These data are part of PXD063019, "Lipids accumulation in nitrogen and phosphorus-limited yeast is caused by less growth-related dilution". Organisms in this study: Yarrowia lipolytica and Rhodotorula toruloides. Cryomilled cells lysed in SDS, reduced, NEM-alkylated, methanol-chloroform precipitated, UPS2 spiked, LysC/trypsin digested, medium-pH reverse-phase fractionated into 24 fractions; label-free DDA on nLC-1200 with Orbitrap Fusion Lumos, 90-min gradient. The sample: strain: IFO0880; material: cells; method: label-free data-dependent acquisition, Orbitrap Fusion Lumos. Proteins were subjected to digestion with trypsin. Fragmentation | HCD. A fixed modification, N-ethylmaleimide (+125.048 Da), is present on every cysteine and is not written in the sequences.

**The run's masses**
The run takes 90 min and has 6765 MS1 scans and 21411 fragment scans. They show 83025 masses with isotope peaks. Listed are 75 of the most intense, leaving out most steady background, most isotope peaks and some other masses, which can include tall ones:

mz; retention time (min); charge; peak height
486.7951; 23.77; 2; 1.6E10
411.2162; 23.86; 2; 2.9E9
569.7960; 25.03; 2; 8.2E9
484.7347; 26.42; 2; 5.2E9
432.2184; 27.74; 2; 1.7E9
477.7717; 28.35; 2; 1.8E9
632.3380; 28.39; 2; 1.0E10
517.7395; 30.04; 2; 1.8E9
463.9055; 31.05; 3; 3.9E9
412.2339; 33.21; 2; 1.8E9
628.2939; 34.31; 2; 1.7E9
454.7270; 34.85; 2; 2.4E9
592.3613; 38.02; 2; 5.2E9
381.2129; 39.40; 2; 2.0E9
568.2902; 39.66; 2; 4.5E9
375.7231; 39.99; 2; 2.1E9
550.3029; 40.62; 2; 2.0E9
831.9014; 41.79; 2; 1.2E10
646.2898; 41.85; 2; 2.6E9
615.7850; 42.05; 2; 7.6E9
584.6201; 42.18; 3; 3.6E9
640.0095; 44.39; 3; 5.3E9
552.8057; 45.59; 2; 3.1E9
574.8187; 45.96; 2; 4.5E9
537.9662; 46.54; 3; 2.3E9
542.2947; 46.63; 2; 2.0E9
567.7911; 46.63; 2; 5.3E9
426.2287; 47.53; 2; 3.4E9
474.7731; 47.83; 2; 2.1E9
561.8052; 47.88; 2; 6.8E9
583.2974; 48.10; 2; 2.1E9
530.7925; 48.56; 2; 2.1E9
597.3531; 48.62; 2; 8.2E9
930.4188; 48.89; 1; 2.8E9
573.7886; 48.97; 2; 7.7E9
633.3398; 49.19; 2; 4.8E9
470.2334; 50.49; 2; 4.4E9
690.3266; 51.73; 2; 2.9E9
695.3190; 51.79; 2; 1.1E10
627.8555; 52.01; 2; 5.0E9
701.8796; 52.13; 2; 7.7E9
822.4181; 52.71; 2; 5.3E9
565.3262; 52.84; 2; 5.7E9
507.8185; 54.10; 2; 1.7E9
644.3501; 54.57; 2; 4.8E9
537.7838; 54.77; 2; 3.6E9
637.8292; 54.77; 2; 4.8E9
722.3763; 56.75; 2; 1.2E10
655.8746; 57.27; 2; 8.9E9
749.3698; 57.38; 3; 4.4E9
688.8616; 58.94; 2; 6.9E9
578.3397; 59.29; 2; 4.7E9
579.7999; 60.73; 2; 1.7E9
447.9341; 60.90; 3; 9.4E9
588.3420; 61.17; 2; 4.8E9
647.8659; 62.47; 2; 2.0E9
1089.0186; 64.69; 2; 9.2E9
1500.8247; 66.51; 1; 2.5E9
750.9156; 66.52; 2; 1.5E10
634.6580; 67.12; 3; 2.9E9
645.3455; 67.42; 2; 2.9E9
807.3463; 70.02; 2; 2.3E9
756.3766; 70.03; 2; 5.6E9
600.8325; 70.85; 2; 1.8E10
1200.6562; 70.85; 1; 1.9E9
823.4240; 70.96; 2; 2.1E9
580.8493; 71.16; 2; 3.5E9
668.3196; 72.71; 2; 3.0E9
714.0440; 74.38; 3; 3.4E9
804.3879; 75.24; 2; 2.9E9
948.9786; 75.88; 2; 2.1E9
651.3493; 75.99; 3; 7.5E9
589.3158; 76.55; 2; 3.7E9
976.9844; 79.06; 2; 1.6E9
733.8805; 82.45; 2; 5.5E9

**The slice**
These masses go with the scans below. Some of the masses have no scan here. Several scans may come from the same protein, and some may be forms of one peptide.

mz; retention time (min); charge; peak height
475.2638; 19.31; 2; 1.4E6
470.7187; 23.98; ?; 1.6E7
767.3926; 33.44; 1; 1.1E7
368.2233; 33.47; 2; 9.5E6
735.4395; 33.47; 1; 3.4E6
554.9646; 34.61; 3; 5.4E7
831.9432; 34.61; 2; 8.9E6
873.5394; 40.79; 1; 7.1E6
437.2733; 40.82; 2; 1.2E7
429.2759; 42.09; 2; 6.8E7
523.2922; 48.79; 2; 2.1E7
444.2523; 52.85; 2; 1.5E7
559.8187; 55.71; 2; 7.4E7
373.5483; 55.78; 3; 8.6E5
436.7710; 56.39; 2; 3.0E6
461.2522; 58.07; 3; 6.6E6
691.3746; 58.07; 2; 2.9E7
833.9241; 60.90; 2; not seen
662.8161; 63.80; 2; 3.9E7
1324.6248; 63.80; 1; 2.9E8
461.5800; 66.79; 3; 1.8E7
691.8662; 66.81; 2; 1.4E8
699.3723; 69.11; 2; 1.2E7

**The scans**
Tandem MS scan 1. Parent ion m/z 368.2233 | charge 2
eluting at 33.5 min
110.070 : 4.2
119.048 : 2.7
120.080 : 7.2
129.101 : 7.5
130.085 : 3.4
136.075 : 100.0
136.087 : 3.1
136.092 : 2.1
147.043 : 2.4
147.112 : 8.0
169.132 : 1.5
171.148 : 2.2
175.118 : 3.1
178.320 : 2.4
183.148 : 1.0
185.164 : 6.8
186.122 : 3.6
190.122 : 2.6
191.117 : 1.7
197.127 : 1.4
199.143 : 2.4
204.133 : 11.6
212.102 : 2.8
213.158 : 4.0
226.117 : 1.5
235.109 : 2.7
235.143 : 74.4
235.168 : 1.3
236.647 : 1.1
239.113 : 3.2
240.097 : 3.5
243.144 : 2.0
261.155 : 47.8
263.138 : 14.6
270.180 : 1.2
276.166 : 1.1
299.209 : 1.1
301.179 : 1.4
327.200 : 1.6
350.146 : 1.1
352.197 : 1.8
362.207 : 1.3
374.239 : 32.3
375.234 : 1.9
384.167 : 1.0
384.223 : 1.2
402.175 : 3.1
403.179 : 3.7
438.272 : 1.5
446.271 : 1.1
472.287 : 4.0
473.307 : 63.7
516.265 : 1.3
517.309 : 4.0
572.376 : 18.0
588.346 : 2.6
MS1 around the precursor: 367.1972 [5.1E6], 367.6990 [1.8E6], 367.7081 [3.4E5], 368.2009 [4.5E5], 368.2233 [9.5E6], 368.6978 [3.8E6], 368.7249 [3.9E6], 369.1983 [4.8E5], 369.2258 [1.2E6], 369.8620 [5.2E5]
Fragment matches: 147.112 y(1), 204.133 y(2), 261.155 y(3), 374.239 y(4), 473.307 y(5), 572.376 y(6), 263.138 b(2), 362.207 b(3), 129.101 y(1)-H2O, 130.085 y(1)-NH3, 186.122 y(2)-H2O, 243.144 y(3)-H2O, 235.143 a(2), 171.148 VV-CO internal, 185.164 VL-CO internal, 199.143 VV internal, 213.158 VL internal, 270.180 VLG internal, 327.200 VLGG internal, 136.075 imm(Y)
Call: YVVLGGK (almost certain, 99%)

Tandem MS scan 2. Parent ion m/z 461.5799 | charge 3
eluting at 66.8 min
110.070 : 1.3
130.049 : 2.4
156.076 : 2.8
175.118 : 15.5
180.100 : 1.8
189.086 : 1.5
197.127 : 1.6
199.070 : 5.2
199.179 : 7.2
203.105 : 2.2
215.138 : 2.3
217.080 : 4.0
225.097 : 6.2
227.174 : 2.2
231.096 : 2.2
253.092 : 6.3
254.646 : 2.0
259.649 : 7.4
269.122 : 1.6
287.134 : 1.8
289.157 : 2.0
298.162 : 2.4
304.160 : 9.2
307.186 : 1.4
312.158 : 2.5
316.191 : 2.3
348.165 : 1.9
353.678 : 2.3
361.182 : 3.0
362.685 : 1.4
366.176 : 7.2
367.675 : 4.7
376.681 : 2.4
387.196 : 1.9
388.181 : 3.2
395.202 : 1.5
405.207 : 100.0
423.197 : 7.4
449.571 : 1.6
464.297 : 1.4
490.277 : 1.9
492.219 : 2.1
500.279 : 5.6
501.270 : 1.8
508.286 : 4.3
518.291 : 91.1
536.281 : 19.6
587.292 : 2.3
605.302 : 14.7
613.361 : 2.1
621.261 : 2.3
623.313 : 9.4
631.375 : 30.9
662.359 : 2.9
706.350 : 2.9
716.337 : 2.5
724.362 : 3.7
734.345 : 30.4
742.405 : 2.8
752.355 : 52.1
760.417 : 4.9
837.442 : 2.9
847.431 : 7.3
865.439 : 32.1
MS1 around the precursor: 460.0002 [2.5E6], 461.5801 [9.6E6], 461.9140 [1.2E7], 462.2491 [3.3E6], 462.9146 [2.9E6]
Fragment matches: 175.118 y(1), 304.160 y(2), 405.207 y(3), 203.105 y(3)²⁺, 518.291 y(4), 259.649 y(4)²⁺, 631.375 y(5), 316.191 y(5)²⁺, 760.417 y(6), 253.092 b(2), 366.176 b(3), 423.197 b(4), 536.281 b(5), 623.313 b(6), 312.158 b(6)²⁺, 752.355 b(7), 376.681 b(7)²⁺, 865.439 b(8), 287.134 y(2)-NH3, 387.196 y(3)-H2O, 388.181 y(3)-NH3, 500.279 y(4)-H2O, 501.270 y(4)-NH3, 613.361 y(5)-H2O, 307.186 y(5)-H2O²⁺, 742.405 y(6)-H2O, 348.165 b(3)-H2O, 605.302 b(6)-H2O, 734.345 b(7)-H2O, 367.675 b(7)-H2O²⁺, 847.431 b(8)-H2O, 225.097 a(2), 395.202 a(4), 508.286 a(5), 724.362 a(7), 837.442 a(8), 189.086 SE-CO internal, 197.127 IT-H2O internal, 199.070 SE-H2O internal, 199.179 LI-CO internal, 215.138 IT internal, 217.080 SE internal, 227.174 LI internal, 231.096 TE internal, 110.070 imm(H)
Call: N(deam)HLGLSELITER (almost certain, 98%)

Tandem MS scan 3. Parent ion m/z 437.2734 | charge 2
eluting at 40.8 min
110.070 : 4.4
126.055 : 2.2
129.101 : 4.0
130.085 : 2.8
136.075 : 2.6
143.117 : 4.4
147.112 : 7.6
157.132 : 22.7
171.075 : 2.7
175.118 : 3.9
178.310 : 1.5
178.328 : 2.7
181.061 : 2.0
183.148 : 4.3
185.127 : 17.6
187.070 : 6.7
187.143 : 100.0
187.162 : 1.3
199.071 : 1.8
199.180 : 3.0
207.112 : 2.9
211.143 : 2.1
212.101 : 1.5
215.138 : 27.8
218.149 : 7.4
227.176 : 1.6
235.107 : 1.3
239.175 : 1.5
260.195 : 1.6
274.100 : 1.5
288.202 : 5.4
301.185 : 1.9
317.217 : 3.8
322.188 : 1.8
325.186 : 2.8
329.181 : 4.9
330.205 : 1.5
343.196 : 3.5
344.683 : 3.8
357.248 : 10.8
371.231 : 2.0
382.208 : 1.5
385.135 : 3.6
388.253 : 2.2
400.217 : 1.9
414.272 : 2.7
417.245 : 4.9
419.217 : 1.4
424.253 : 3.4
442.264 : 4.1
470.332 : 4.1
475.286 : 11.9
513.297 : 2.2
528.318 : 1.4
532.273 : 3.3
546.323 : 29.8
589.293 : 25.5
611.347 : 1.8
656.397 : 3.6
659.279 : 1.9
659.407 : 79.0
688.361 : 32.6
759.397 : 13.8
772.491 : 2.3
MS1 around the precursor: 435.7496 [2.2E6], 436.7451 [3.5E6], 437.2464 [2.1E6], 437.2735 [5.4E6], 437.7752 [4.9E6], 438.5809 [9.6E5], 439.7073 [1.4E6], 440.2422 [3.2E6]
Fragment matches: 147.112 y(1), 218.149 y(2), 317.217 y(3), 388.253 y(4), 475.286 y(5), 546.323 y(6), 659.407 y(7), 330.205 y(7)²⁺, 772.491 y(8), 215.138 b(2), 656.397 b(7), 129.101 y(1)-H2O, 130.085 y(1)-NH3, 371.231 y(4)-NH3, 528.318 y(6)-H2O, 187.143 a(2), 199.180 LL-CO internal, 227.176 LL internal, 329.181 ASAV internal, 343.196 LASA internal
Call: TLLASAVAK (almost certain, 99%)
Likely co-fragmented peptide: LAVGDELR, charge 2, m/z 436.75; its peaks: 175.118 y(1), 185.127 b(2), 288.202 y(2), 417.245 y(3), 532.273 y(4), 589.293 y(5), 688.361 y(6), 759.397 y(7)

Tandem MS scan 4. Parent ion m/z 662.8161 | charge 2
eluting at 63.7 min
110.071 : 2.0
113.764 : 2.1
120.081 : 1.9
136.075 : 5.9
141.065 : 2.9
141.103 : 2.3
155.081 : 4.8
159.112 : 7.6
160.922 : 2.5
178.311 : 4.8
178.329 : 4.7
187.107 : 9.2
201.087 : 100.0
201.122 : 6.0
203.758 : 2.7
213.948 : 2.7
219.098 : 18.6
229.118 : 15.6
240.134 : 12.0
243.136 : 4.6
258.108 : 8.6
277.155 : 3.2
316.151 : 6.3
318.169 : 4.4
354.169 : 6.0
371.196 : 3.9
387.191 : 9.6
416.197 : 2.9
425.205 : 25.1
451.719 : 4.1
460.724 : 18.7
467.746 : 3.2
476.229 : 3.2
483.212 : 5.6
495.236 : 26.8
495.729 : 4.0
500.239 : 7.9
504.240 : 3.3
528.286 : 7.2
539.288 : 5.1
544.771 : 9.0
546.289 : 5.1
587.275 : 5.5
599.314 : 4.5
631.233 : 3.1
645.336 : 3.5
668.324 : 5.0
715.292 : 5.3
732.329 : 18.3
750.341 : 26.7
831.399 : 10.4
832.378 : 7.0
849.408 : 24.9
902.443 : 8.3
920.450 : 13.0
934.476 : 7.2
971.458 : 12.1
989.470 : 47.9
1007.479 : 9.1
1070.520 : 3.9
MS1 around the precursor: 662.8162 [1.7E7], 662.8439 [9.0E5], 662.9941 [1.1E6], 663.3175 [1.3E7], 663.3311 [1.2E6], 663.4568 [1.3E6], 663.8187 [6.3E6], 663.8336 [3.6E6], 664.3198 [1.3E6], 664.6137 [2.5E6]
Fragment matches: 219.098 y(2), 318.169 y(3), 258.108 b(2), 371.196 b(3), 500.239 b(4), 587.275 b(5), 750.341 b(6), 849.408 b(7), 920.450 b(8), 1007.479 b(9), 201.087 y(2)-H2O, 387.191 y(4)-H2O, 354.169 b(3)-NH3, 483.212 b(4)-NH3, 732.329 b(6)-H2O, 831.399 b(7)-H2O, 832.378 b(7)-NH3, 902.443 b(8)-H2O, 989.470 b(9)-H2O, 229.118 VE internal, 243.136 EL internal, 316.151 SVE internal, 136.075 imm(Y)
Call: QELESYVASVEA (almost certain, 99%)

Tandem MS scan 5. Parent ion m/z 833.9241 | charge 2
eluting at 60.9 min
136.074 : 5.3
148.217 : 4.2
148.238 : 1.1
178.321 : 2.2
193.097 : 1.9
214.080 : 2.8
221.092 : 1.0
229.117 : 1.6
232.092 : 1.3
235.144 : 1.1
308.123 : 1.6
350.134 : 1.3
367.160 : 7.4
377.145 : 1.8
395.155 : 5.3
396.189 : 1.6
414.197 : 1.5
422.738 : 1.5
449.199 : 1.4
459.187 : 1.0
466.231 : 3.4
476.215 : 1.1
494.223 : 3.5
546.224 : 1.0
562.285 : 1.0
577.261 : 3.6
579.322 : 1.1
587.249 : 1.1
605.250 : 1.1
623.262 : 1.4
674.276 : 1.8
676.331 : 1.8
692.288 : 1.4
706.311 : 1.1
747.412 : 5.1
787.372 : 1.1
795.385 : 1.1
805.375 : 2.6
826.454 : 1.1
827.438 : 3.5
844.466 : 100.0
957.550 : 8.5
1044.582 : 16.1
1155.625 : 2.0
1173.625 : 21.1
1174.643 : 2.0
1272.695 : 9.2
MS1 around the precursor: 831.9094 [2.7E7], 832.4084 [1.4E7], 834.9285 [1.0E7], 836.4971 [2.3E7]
Fragment matches: 579.322 y(4), 747.412 y(6), 844.466 y(7), 422.738 y(7)²⁺, 957.550 y(8), 1044.582 y(9), 1173.625 y(10), 1272.695 y(11), 232.092 b(3), 395.155 b(4), 494.223 b(5), 623.262 b(6), 827.438 y(7)-NH3, 1155.625 y(10)-H2O, 214.080 b(3)-H2O, 377.145 b(4)-H2O, 476.215 b(5)-H2O, 605.250 b(6)-H2O, 692.288 b(7)-H2O, 805.375 b(8)-H2O, 367.160 a(4), 466.231 a(5), 193.097 GY-CO internal, 221.092 GY internal, 229.117 VE internal, 308.123 SGY internal, 449.199 GYVE internal, 136.074 imm(Y)
Call: SSGYVESLPPAIQYR (almost certain, 99%)

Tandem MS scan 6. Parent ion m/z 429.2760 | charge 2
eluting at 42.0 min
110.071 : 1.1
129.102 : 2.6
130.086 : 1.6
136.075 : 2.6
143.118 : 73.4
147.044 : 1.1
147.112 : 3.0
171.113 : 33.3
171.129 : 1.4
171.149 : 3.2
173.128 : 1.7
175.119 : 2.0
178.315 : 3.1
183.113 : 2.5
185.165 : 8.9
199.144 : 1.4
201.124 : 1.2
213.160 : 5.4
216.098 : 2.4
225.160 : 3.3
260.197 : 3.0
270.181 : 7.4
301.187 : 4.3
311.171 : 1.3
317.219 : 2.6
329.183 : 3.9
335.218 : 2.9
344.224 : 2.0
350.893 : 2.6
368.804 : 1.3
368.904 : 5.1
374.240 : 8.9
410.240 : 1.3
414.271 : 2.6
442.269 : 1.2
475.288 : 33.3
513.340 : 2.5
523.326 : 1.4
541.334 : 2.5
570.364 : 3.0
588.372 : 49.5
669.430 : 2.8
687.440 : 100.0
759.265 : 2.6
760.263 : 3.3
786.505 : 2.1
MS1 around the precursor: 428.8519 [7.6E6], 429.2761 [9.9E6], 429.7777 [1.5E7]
Fragment matches: 147.112 y(1), 260.197 y(2), 317.219 y(3), 374.240 y(4), 475.288 y(5), 588.372 y(6), 687.440 y(7), 344.224 y(7)²⁺, 786.505 y(8), 171.113 b(2), 270.181 b(3), 541.334 b(6), 129.102 y(1)-H2O, 130.086 y(1)-NH3, 570.364 y(6)-H2O, 669.430 y(7)-H2O, 335.218 y(7)-H2O²⁺, 523.326 b(6)-H2O, 143.118 a(2), 513.340 a(6), 171.149 VV-CO internal, 185.165 VL-CO internal, 199.144 VV internal, 213.160 VL internal, 216.098 TGG internal, 329.183 LTGG internal
Call: AVVLTGGIK (almost certain, 99%)

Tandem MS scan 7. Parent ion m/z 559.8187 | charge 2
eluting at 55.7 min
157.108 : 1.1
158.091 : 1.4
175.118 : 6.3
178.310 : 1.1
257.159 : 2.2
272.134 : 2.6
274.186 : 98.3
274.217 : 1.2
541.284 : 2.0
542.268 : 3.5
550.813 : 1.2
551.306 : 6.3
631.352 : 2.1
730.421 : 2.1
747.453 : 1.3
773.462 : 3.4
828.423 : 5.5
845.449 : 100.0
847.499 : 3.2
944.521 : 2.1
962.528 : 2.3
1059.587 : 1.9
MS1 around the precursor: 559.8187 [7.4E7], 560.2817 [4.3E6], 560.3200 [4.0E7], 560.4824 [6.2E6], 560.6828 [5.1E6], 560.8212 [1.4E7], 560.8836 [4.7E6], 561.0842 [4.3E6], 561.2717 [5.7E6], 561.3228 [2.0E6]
Fragment matches: 175.118 y(1), 274.186 y(2), 847.499 y(7), 962.528 y(8), 272.134 b(2), 631.352 b(5), 730.421 b(6), 845.449 b(7), 944.521 b(8), 157.108 y(1)-H2O, 158.091 y(1)-NH3, 257.159 y(2)-NH3, 828.423 b(7)-NH3, 550.813 precursor-H2O²⁺, 551.306 precursor-NH3²⁺
Call: RDFLVVDVR (almost certain, 99%)

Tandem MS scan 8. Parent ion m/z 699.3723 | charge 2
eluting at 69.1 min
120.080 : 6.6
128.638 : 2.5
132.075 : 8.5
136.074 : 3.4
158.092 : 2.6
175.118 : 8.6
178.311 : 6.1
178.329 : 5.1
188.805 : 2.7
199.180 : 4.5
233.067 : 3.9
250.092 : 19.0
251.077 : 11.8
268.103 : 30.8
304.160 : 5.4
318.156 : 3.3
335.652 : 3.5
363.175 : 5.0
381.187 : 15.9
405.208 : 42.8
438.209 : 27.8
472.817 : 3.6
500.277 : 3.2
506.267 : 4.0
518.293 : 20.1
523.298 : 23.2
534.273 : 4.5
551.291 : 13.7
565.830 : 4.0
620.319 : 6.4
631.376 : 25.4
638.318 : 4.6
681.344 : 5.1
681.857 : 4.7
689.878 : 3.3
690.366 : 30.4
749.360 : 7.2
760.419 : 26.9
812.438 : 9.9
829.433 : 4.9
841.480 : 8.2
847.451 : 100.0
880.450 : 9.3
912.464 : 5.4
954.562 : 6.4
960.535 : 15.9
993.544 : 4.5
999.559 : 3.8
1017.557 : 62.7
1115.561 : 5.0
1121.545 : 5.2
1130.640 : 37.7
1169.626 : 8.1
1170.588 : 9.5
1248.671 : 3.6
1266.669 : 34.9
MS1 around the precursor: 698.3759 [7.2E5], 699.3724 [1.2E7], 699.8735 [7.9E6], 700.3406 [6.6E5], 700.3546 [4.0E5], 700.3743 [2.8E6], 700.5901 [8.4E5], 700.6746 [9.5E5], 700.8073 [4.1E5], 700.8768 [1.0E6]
Relative to scan 2, this peptide measures about 15.01 Da heavier. The peaks in common include that scan's y(1), y(2), y(3), y(4), y(5) and y(6). Shifted by that mass: scan 2's b(2) to 268.103, b(3) to 381.187, b(4) to 438.209, b(5) to 551.291, b(6) to 638.318.
Fragment matches: 175.118 y(1), 304.160 y(2), 405.208 y(3), 518.293 y(4), 631.376 y(5), 760.419 y(6), 847.451 y(7), 960.535 y(8), 1017.557 y(9), 1130.640 y(10), 268.103 b(2), 381.187 b(3), 438.209 b(4), 551.291 b(5), 638.318 b(6), 880.450 b(8), 993.544 b(9), 158.092 y(1)-NH3, 500.277 y(4)-H2O, 829.433 y(7)-H2O, 1266.669 y(11)-NH3, 250.092 b(2)-H2O, 251.077 b(2)-NH3, 363.175 b(3)-H2O, 620.319 b(6)-H2O, 749.360 b(7)-H2O, 523.298 a(5), 690.366 precursor-H2O²⁺
Call: NH(ox)LGLSELITER (more likely than not, 75%)

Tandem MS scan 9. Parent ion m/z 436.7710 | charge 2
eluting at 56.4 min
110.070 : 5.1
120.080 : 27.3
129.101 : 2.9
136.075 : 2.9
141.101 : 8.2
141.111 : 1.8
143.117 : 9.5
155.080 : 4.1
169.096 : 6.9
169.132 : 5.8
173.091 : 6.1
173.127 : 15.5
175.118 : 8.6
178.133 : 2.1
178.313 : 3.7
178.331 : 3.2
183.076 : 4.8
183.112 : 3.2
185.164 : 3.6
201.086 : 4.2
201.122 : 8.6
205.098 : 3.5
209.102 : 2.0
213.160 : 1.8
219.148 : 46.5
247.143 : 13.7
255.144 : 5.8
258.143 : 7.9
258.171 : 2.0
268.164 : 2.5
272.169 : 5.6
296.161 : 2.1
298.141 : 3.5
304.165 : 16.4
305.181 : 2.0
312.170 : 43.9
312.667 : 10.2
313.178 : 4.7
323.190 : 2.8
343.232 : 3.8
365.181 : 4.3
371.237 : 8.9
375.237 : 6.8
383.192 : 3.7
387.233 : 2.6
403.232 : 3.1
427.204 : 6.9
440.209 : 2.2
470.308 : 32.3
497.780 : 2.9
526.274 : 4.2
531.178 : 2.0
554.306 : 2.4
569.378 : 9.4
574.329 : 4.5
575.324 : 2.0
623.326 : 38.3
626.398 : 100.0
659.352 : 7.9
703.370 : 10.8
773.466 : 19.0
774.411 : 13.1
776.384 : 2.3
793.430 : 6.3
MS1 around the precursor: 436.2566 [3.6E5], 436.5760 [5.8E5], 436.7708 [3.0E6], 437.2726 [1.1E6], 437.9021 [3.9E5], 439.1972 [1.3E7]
Fragment matches: 175.118 y(1), 272.169 y(2), 371.237 y(3), 470.308 y(4), 569.378 y(5), 626.398 y(6), 773.466 y(7), 387.233 y(7)²⁺, 247.143 b(2), 304.165 b(3), 403.232 b(4), 255.144 y(2)-NH3, 219.148 a(2), 375.237 a(4), 205.098 FG internal, 120.080 imm(F)
Call: VFGVVVPR (almost certain, 99%)

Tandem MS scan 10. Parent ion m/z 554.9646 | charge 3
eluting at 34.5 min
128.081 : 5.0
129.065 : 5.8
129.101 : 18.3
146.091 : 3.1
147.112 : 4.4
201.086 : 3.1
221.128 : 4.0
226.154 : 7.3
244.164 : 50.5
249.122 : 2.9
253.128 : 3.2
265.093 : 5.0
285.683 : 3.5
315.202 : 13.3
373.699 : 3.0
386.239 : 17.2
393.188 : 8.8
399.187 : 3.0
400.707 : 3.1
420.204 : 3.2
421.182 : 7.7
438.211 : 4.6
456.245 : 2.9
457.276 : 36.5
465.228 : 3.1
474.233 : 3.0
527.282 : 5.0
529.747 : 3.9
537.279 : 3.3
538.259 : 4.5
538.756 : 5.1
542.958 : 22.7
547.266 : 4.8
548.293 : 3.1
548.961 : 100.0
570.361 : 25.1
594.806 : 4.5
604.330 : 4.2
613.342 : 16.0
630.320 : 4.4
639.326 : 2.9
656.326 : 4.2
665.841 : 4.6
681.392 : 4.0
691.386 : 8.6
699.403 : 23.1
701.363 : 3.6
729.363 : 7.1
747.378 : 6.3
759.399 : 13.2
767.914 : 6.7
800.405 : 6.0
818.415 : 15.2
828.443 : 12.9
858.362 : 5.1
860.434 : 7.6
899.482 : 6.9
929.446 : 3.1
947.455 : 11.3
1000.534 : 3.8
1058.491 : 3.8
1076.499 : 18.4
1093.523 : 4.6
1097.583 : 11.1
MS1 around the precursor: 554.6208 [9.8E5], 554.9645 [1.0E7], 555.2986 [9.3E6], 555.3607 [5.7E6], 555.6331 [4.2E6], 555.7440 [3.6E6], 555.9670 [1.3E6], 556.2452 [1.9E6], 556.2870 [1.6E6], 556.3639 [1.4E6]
Fragment matches: 147.112 y(1), 244.164 y(2), 315.202 y(3), 386.239 y(4), 457.276 y(5), 570.361 y(6), 285.683 y(6)²⁺, 699.403 y(7), 828.443 y(8), 899.482 y(9), 1000.534 y(10), 1097.583 y(11), 613.342 y(12)²⁺, 691.386 y(14)²⁺, 767.914 y(15)²⁺, 438.211 b(4), 1093.523 b(10), 547.266 b(10)²⁺, 639.326 b(12)²⁺, 129.101 y(1)-H2O, 226.154 y(2)-H2O, 681.392 y(7)-H2O, 604.330 y(12)-H2O²⁺, 759.399 y(15)-NH3²⁺, 265.093 b(2)-NH3, 421.182 b(4)-NH3, 548.293 b(5)-H2O, 747.378 b(7)-NH3, 373.699 b(7)-H2O²⁺, 818.415 b(8)-NH3, 947.455 b(9)-NH3, 474.233 b(9)-NH3²⁺, 1076.499 b(10)-NH3, 538.259 b(10)-H2O²⁺, 538.756 b(10)-NH3²⁺, 594.806 b(11)-H2O²⁺, 630.320 b(12)-H2O²⁺, 665.841 b(13)-H2O²⁺, 701.363 b(14)-H2O²⁺, 548.961 precursor-H2O³⁺, 201.086 AE internal, 399.187 PTAE internal
Call: QH(ox)GVKPTAEELAAAPK (highly likely, 90%)

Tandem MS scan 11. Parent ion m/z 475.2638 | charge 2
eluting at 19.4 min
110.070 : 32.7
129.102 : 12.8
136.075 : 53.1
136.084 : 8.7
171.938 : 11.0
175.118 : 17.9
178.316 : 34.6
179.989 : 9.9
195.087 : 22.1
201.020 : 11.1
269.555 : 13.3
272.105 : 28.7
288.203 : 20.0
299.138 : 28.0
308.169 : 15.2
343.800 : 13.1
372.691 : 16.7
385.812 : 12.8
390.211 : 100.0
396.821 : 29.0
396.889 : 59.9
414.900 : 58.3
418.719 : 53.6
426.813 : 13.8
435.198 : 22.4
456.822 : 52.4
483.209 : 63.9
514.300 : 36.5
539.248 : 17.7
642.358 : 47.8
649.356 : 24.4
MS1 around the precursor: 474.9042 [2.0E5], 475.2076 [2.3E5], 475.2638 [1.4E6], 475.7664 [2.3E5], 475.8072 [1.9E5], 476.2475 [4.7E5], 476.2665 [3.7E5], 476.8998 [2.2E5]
Fragment matches: nothing assigned
Call: not identified

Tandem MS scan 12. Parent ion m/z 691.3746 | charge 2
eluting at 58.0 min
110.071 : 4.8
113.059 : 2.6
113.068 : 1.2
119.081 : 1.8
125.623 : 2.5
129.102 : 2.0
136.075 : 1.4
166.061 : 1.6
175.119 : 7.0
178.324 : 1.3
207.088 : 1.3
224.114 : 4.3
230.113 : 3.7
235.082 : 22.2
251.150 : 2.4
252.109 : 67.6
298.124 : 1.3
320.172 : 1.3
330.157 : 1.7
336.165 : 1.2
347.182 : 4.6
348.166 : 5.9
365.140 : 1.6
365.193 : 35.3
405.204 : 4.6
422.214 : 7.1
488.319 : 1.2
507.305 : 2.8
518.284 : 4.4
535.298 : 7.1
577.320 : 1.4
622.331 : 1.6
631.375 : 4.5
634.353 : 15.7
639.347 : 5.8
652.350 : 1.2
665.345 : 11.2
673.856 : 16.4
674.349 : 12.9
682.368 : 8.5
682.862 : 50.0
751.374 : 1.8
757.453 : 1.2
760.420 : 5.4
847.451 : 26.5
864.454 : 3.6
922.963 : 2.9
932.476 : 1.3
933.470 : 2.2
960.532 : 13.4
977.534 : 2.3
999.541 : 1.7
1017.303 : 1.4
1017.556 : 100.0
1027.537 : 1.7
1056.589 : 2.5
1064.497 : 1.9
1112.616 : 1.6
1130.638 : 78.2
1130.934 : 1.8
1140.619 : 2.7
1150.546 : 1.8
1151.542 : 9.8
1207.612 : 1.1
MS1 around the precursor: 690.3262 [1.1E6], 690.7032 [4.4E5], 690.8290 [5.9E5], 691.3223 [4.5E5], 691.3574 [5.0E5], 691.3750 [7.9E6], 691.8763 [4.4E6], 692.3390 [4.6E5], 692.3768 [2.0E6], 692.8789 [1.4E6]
Relative to scan 2, this peptide measures about 0.98 Da lighter. The peaks in common include that scan's y(1), y(3), y(5) and y(6). Moved by the same mass: that scan's b(2) to 252.109, b(3) to 365.193, b(4) to 422.214, b(5) to 535.298, b(6) to 622.331.
Fragment matches: 175.119 y(1), 405.204 y(3), 631.375 y(5), 760.420 y(6), 847.451 y(7), 960.532 y(8), 1017.556 y(9), 1130.638 y(10), 634.353 y(11)²⁺, 252.109 b(2), 365.193 b(3), 422.214 b(4), 535.298 b(5), 622.331 b(6), 751.374 b(7), 864.454 b(8), 977.534 b(9), 999.541 y(9)-H2O, 235.082 b(2)-NH3, 347.182 b(3)-H2O, 348.166 b(3)-NH3, 224.114 a(2), 507.305 a(5), 682.368 precursor-H2O²⁺, 682.862 precursor-NH3²⁺, 251.150 HL internal, 110.071 imm(H)
Call: NHLGLSELITER (almost certain, 99%)

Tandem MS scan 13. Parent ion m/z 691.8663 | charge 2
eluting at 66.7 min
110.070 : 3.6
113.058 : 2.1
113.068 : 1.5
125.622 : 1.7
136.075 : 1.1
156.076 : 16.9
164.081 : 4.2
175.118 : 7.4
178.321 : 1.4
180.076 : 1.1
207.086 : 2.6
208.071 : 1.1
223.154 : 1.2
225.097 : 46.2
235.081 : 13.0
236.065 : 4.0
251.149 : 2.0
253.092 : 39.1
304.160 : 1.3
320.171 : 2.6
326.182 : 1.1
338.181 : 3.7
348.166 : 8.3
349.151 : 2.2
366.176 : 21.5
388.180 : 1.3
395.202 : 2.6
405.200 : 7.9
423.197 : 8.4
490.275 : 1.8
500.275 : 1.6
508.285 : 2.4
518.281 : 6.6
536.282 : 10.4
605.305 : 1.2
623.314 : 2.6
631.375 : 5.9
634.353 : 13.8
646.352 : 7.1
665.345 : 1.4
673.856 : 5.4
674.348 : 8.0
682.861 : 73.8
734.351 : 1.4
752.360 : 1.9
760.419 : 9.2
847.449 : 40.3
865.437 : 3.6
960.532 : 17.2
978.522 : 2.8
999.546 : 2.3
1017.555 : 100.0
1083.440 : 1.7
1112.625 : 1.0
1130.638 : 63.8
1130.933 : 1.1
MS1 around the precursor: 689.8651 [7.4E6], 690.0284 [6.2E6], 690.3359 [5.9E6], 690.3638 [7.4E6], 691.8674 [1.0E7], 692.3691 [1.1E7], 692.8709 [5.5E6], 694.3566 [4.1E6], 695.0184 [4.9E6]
Same neutral mass as scan 2, at another charge and at about the same time. The peaks in common include scan 2's b(5), b(6), b(7), b(8), y(1), y(2), y(5) and y(6).
Fragment matches: 175.118 y(1), 304.160 y(2), 631.375 y(5), 760.419 y(6), 847.449 y(7), 960.532 y(8), 1017.555 y(9), 1130.638 y(10), 634.353 y(11)²⁺, 253.092 b(2), 366.176 b(3), 423.197 b(4), 536.282 b(5), 623.314 b(6), 752.360 b(7), 865.437 b(8), 978.522 b(9), 388.180 y(3)-NH3, 999.546 y(9)-H2O, 1112.625 y(10)-H2O, 235.081 b(2)-H2O, 236.065 b(2)-NH3, 348.166 b(3)-H2O, 349.151 b(3)-NH3, 605.305 b(6)-H2O, 734.351 b(7)-H2O, 225.097 a(2), 338.181 a(3), 395.202 a(4), 508.285 a(5), 682.861 precursor-H2O²⁺, 223.154 HL-CO internal, 251.149 HL internal, 110.070 imm(H)
Call: N(deam)HLGLSELITER (almost certain, 99%)

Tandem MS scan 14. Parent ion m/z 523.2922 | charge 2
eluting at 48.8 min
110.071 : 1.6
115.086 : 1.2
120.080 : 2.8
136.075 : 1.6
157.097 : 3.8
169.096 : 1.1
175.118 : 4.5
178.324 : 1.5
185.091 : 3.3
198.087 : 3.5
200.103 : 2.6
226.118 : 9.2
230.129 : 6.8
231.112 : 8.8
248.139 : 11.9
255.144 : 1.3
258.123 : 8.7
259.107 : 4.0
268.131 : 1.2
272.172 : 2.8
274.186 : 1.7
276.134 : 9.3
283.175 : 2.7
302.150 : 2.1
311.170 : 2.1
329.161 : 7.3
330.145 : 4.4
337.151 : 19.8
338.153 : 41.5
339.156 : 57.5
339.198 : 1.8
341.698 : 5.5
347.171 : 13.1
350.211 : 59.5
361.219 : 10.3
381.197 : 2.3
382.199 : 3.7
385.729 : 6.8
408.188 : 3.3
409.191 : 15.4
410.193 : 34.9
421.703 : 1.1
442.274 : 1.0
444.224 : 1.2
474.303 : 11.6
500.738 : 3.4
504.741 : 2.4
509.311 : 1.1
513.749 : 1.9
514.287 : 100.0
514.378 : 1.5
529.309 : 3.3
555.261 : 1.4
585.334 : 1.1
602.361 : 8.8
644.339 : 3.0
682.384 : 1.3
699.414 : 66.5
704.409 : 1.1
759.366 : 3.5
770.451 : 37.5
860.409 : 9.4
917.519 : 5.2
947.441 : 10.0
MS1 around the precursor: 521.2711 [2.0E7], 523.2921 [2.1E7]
Fragment matches: 175.118 y(1), 274.186 y(2), 361.219 y(3), 474.303 y(4), 602.361 y(5), 699.414 y(6), 350.211 y(6)²⁺, 770.451 y(7), 385.729 y(7)²⁺, 917.519 y(8), 276.134 b(2), 347.171 b(3), 444.224 b(4), 585.334 y(5)-NH3, 682.384 y(6)-NH3, 341.698 y(6)-NH3²⁺, 258.123 b(2)-H2O, 259.107 b(2)-NH3, 329.161 b(3)-H2O, 330.145 b(3)-NH3, 555.261 b(5)-NH3, 248.139 a(2), 514.287 precursor-H2O²⁺, 169.096 AP internal, 226.118 PQ internal, 120.080 imm(F)
Call: QFAPQLSVR (almost certain, 99%)

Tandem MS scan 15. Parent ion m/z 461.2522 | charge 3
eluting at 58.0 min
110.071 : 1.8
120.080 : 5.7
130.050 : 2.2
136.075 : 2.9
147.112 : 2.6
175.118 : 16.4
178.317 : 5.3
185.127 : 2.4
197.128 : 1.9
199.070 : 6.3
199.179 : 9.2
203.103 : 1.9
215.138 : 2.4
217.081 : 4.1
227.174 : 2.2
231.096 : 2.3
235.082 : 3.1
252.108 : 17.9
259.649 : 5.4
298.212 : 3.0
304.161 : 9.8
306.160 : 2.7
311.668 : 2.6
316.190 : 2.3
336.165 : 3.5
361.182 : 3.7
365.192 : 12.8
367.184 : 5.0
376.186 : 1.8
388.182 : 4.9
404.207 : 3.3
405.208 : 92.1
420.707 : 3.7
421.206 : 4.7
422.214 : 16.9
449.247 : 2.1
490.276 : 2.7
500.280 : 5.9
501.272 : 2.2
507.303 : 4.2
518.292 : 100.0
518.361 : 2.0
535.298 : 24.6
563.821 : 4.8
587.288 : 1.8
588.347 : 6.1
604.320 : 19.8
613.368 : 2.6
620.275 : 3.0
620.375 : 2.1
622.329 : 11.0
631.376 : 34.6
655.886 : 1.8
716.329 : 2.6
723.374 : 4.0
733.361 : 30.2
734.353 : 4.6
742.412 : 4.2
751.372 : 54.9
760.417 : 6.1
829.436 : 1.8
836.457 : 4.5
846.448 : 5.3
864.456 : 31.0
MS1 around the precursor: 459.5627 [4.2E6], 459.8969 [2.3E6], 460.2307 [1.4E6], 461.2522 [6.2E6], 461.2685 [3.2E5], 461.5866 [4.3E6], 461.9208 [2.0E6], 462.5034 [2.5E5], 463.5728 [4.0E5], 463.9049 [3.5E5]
Same neutral mass as scan 12, at another charge and at about the same time. The peaks in common include scan 12's b(5), b(6), b(7), b(8), y(1), y(3), y(5) and y(6).
Fragment matches: 175.118 y(1), 304.161 y(2), 405.208 y(3), 518.292 y(4), 259.649 y(4)²⁺, 631.376 y(5), 316.190 y(5)²⁺, 760.417 y(6), 252.108 b(2), 365.192 b(3), 422.214 b(4), 535.298 b(5), 622.329 b(6), 311.668 b(6)²⁺, 751.372 b(7), 376.186 b(7)²⁺, 864.456 b(8), 604.320 b(11)²⁺, 388.182 y(3)-NH3, 500.280 y(4)-H2O, 613.368 y(5)-H2O, 742.412 y(6)-H2O, 829.436 y(7)-H2O, 235.082 b(2)-NH3, 404.207 b(4)-H2O, 733.361 b(7)-H2O, 367.184 b(7)-H2O²⁺, 846.448 b(8)-H2O, 507.303 a(5), 723.374 a(7), 836.457 a(8), 197.128 IT-H2O internal, 199.070 SE-H2O internal, 199.179 LI-CO internal, 203.103 TE-CO internal, 215.138 IT internal, 217.081 SE internal, 227.174 LI internal, 231.096 TE internal, 110.071 imm(H)
Call: NHLGLSELITER (almost certain, 98%)

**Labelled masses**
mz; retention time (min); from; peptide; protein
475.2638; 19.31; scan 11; unknown; -
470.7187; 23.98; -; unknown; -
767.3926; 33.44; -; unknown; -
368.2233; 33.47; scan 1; YVVLGGK; Peroxisomal ATPase PEX1 (A0A0K3CP52)
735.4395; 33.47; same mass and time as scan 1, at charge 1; YVVLGGK; Peroxisomal ATPase PEX1 (A0A0K3CP52)
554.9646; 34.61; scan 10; QH(ox)GVKPTAEELAAAPK; BY PROTMAP: gi|472580335|gb|EMS18145.1| nucleosome assembly protein 1-like 1 [Rhodosporidium toruloides NP11] gi|647398398|emb|CDR42257.1| RHTO0S06e11760g2_1 [Rhodosporidium toruloides] (A0A0K3CGQ9)
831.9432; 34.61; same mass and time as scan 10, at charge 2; QH(ox)GVKPTAEELAAAPK; BY PROTMAP: gi|472580335|gb|EMS18145.1| nucleosome assembly protein 1-like 1 [Rhodosporidium toruloides NP11] gi|647398398|emb|CDR42257.1| RHTO0S06e11760g2_1 [Rhodosporidium toruloides] (A0A0K3CGQ9)
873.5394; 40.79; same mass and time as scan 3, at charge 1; TLLASAVAK; Peroxisomal ATPase PEX1 (A0A0K3CP52)
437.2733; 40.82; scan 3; TLLASAVAK; Peroxisomal ATPase PEX1 (A0A0K3CP52)
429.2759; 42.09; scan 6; AVVLTGGIK; Rhodanese-like domain-containing protein (A0A2S9ZVR6)
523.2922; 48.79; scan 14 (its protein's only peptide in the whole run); QFAPQLSVR; RHTO0S02e02388g1_1 (A0A061AP44) (rests on one peptide)
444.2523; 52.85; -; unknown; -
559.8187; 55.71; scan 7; RDFLVVDVR; Rhodanese-like domain-containing protein (A0A2S9ZVR6)
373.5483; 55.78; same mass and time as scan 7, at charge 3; RDFLVVDVR; Rhodanese-like domain-containing protein (A0A2S9ZVR6)
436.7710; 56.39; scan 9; VFGVVVPR; non-chaperonin molecular chaperone ATPase (A0A0K3CKS4)
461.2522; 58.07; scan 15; NHLGLSELITER; BY PROTMAP: gi|472580335|gb|EMS18145.1| nucleosome assembly protein 1-like 1 [Rhodosporidium toruloides NP11] gi|647398398|emb|CDR42257.1| RHTO0S06e11760g2_1 [Rhodosporidium toruloides] (A0A0K3CGQ9)
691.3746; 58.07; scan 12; NHLGLSELITER; BY PROTMAP: gi|472580335|gb|EMS18145.1| nucleosome assembly protein 1-like 1 [Rhodosporidium toruloides NP11] gi|647398398|emb|CDR42257.1| RHTO0S06e11760g2_1 [Rhodosporidium toruloides] (A0A0K3CGQ9)
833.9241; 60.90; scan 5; SSGYVESLPPAIQYR; BY PROTMAP: gi|472580335|gb|EMS18145.1| nucleosome assembly protein 1-like 1 [Rhodosporidium toruloides NP11] gi|647398398|emb|CDR42257.1| RHTO0S06e11760g2_1 [Rhodosporidium toruloides] (A0A0K3CGQ9)
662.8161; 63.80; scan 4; QELESYVASVEA; non-chaperonin molecular chaperone ATPase (A0A0K3CKS4)
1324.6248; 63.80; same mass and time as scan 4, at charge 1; QELESYVASVEA; non-chaperonin molecular chaperone ATPase (A0A0K3CKS4)
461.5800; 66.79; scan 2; N(deam)HLGLSELITER; BY PROTMAP: gi|472580335|gb|EMS18145.1| nucleosome assembly protein 1-like 1 [Rhodosporidium toruloides NP11] gi|647398398|emb|CDR42257.1| RHTO0S06e11760g2_1 [Rhodosporidium toruloides] (A0A0K3CGQ9)
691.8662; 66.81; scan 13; N(deam)HLGLSELITER; BY PROTMAP: gi|472580335|gb|EMS18145.1| nucleosome assembly protein 1-like 1 [Rhodosporidium toruloides NP11] gi|647398398|emb|CDR42257.1| RHTO0S06e11760g2_1 [Rhodosporidium toruloides] (A0A0K3CGQ9)
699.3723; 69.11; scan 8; NH(ox)LGLSELITER (uncertain); BY PROTMAP: gi|472580335|gb|EMS18145.1| nucleosome assembly protein 1-like 1 [Rhodosporidium toruloides NP11] gi|647398398|emb|CDR42257.1| RHTO0S06e11760g2_1 [Rhodosporidium toruloides] (A0A0K3CGQ9), if the peptide is right

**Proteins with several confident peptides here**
- Scans 1 and 3: 2 peptides of Peroxisomal ATPase PEX1 (FGENESH: predicted gene_9.168, A0A0K3CP52). These scans cover residues 740-748 and 943-949 of its 1056 residues.
- Scans 2, 5, 10, 12, 13 and 15: 3 peptides of BY PROTMAP: gi|472580335|gb|EMS18145.1| nucleosome assembly protein 1-like 1 [Rhodosporidium toruloides NP11] gi|647398398|emb|CDR42257.1| RHTO0S06e11760g2_1 [Rhodosporidium toruloides] (FGENESH: predicted gene_3.653, A0A0K3CGQ9). These scans cover residues 87-101, 187-202 and 214-225 of its 436 residues. Scan 8 may belong here too.
- Scans 4 and 9: 2 peptides of non-chaperonin molecular chaperone ATPase (FGENESH: predicted gene_9.267, A0A0K3CKS4). These scans cover residues 429-436 and 560-571 of its 629 residues.
- Scans 6 and 7: 2 peptides of Rhodanese-like domain-containing protein (AAT19DRAFT_11866, A0A2S9ZVR6). These scans cover residues 47-55 and 126-134 of its 157 residues.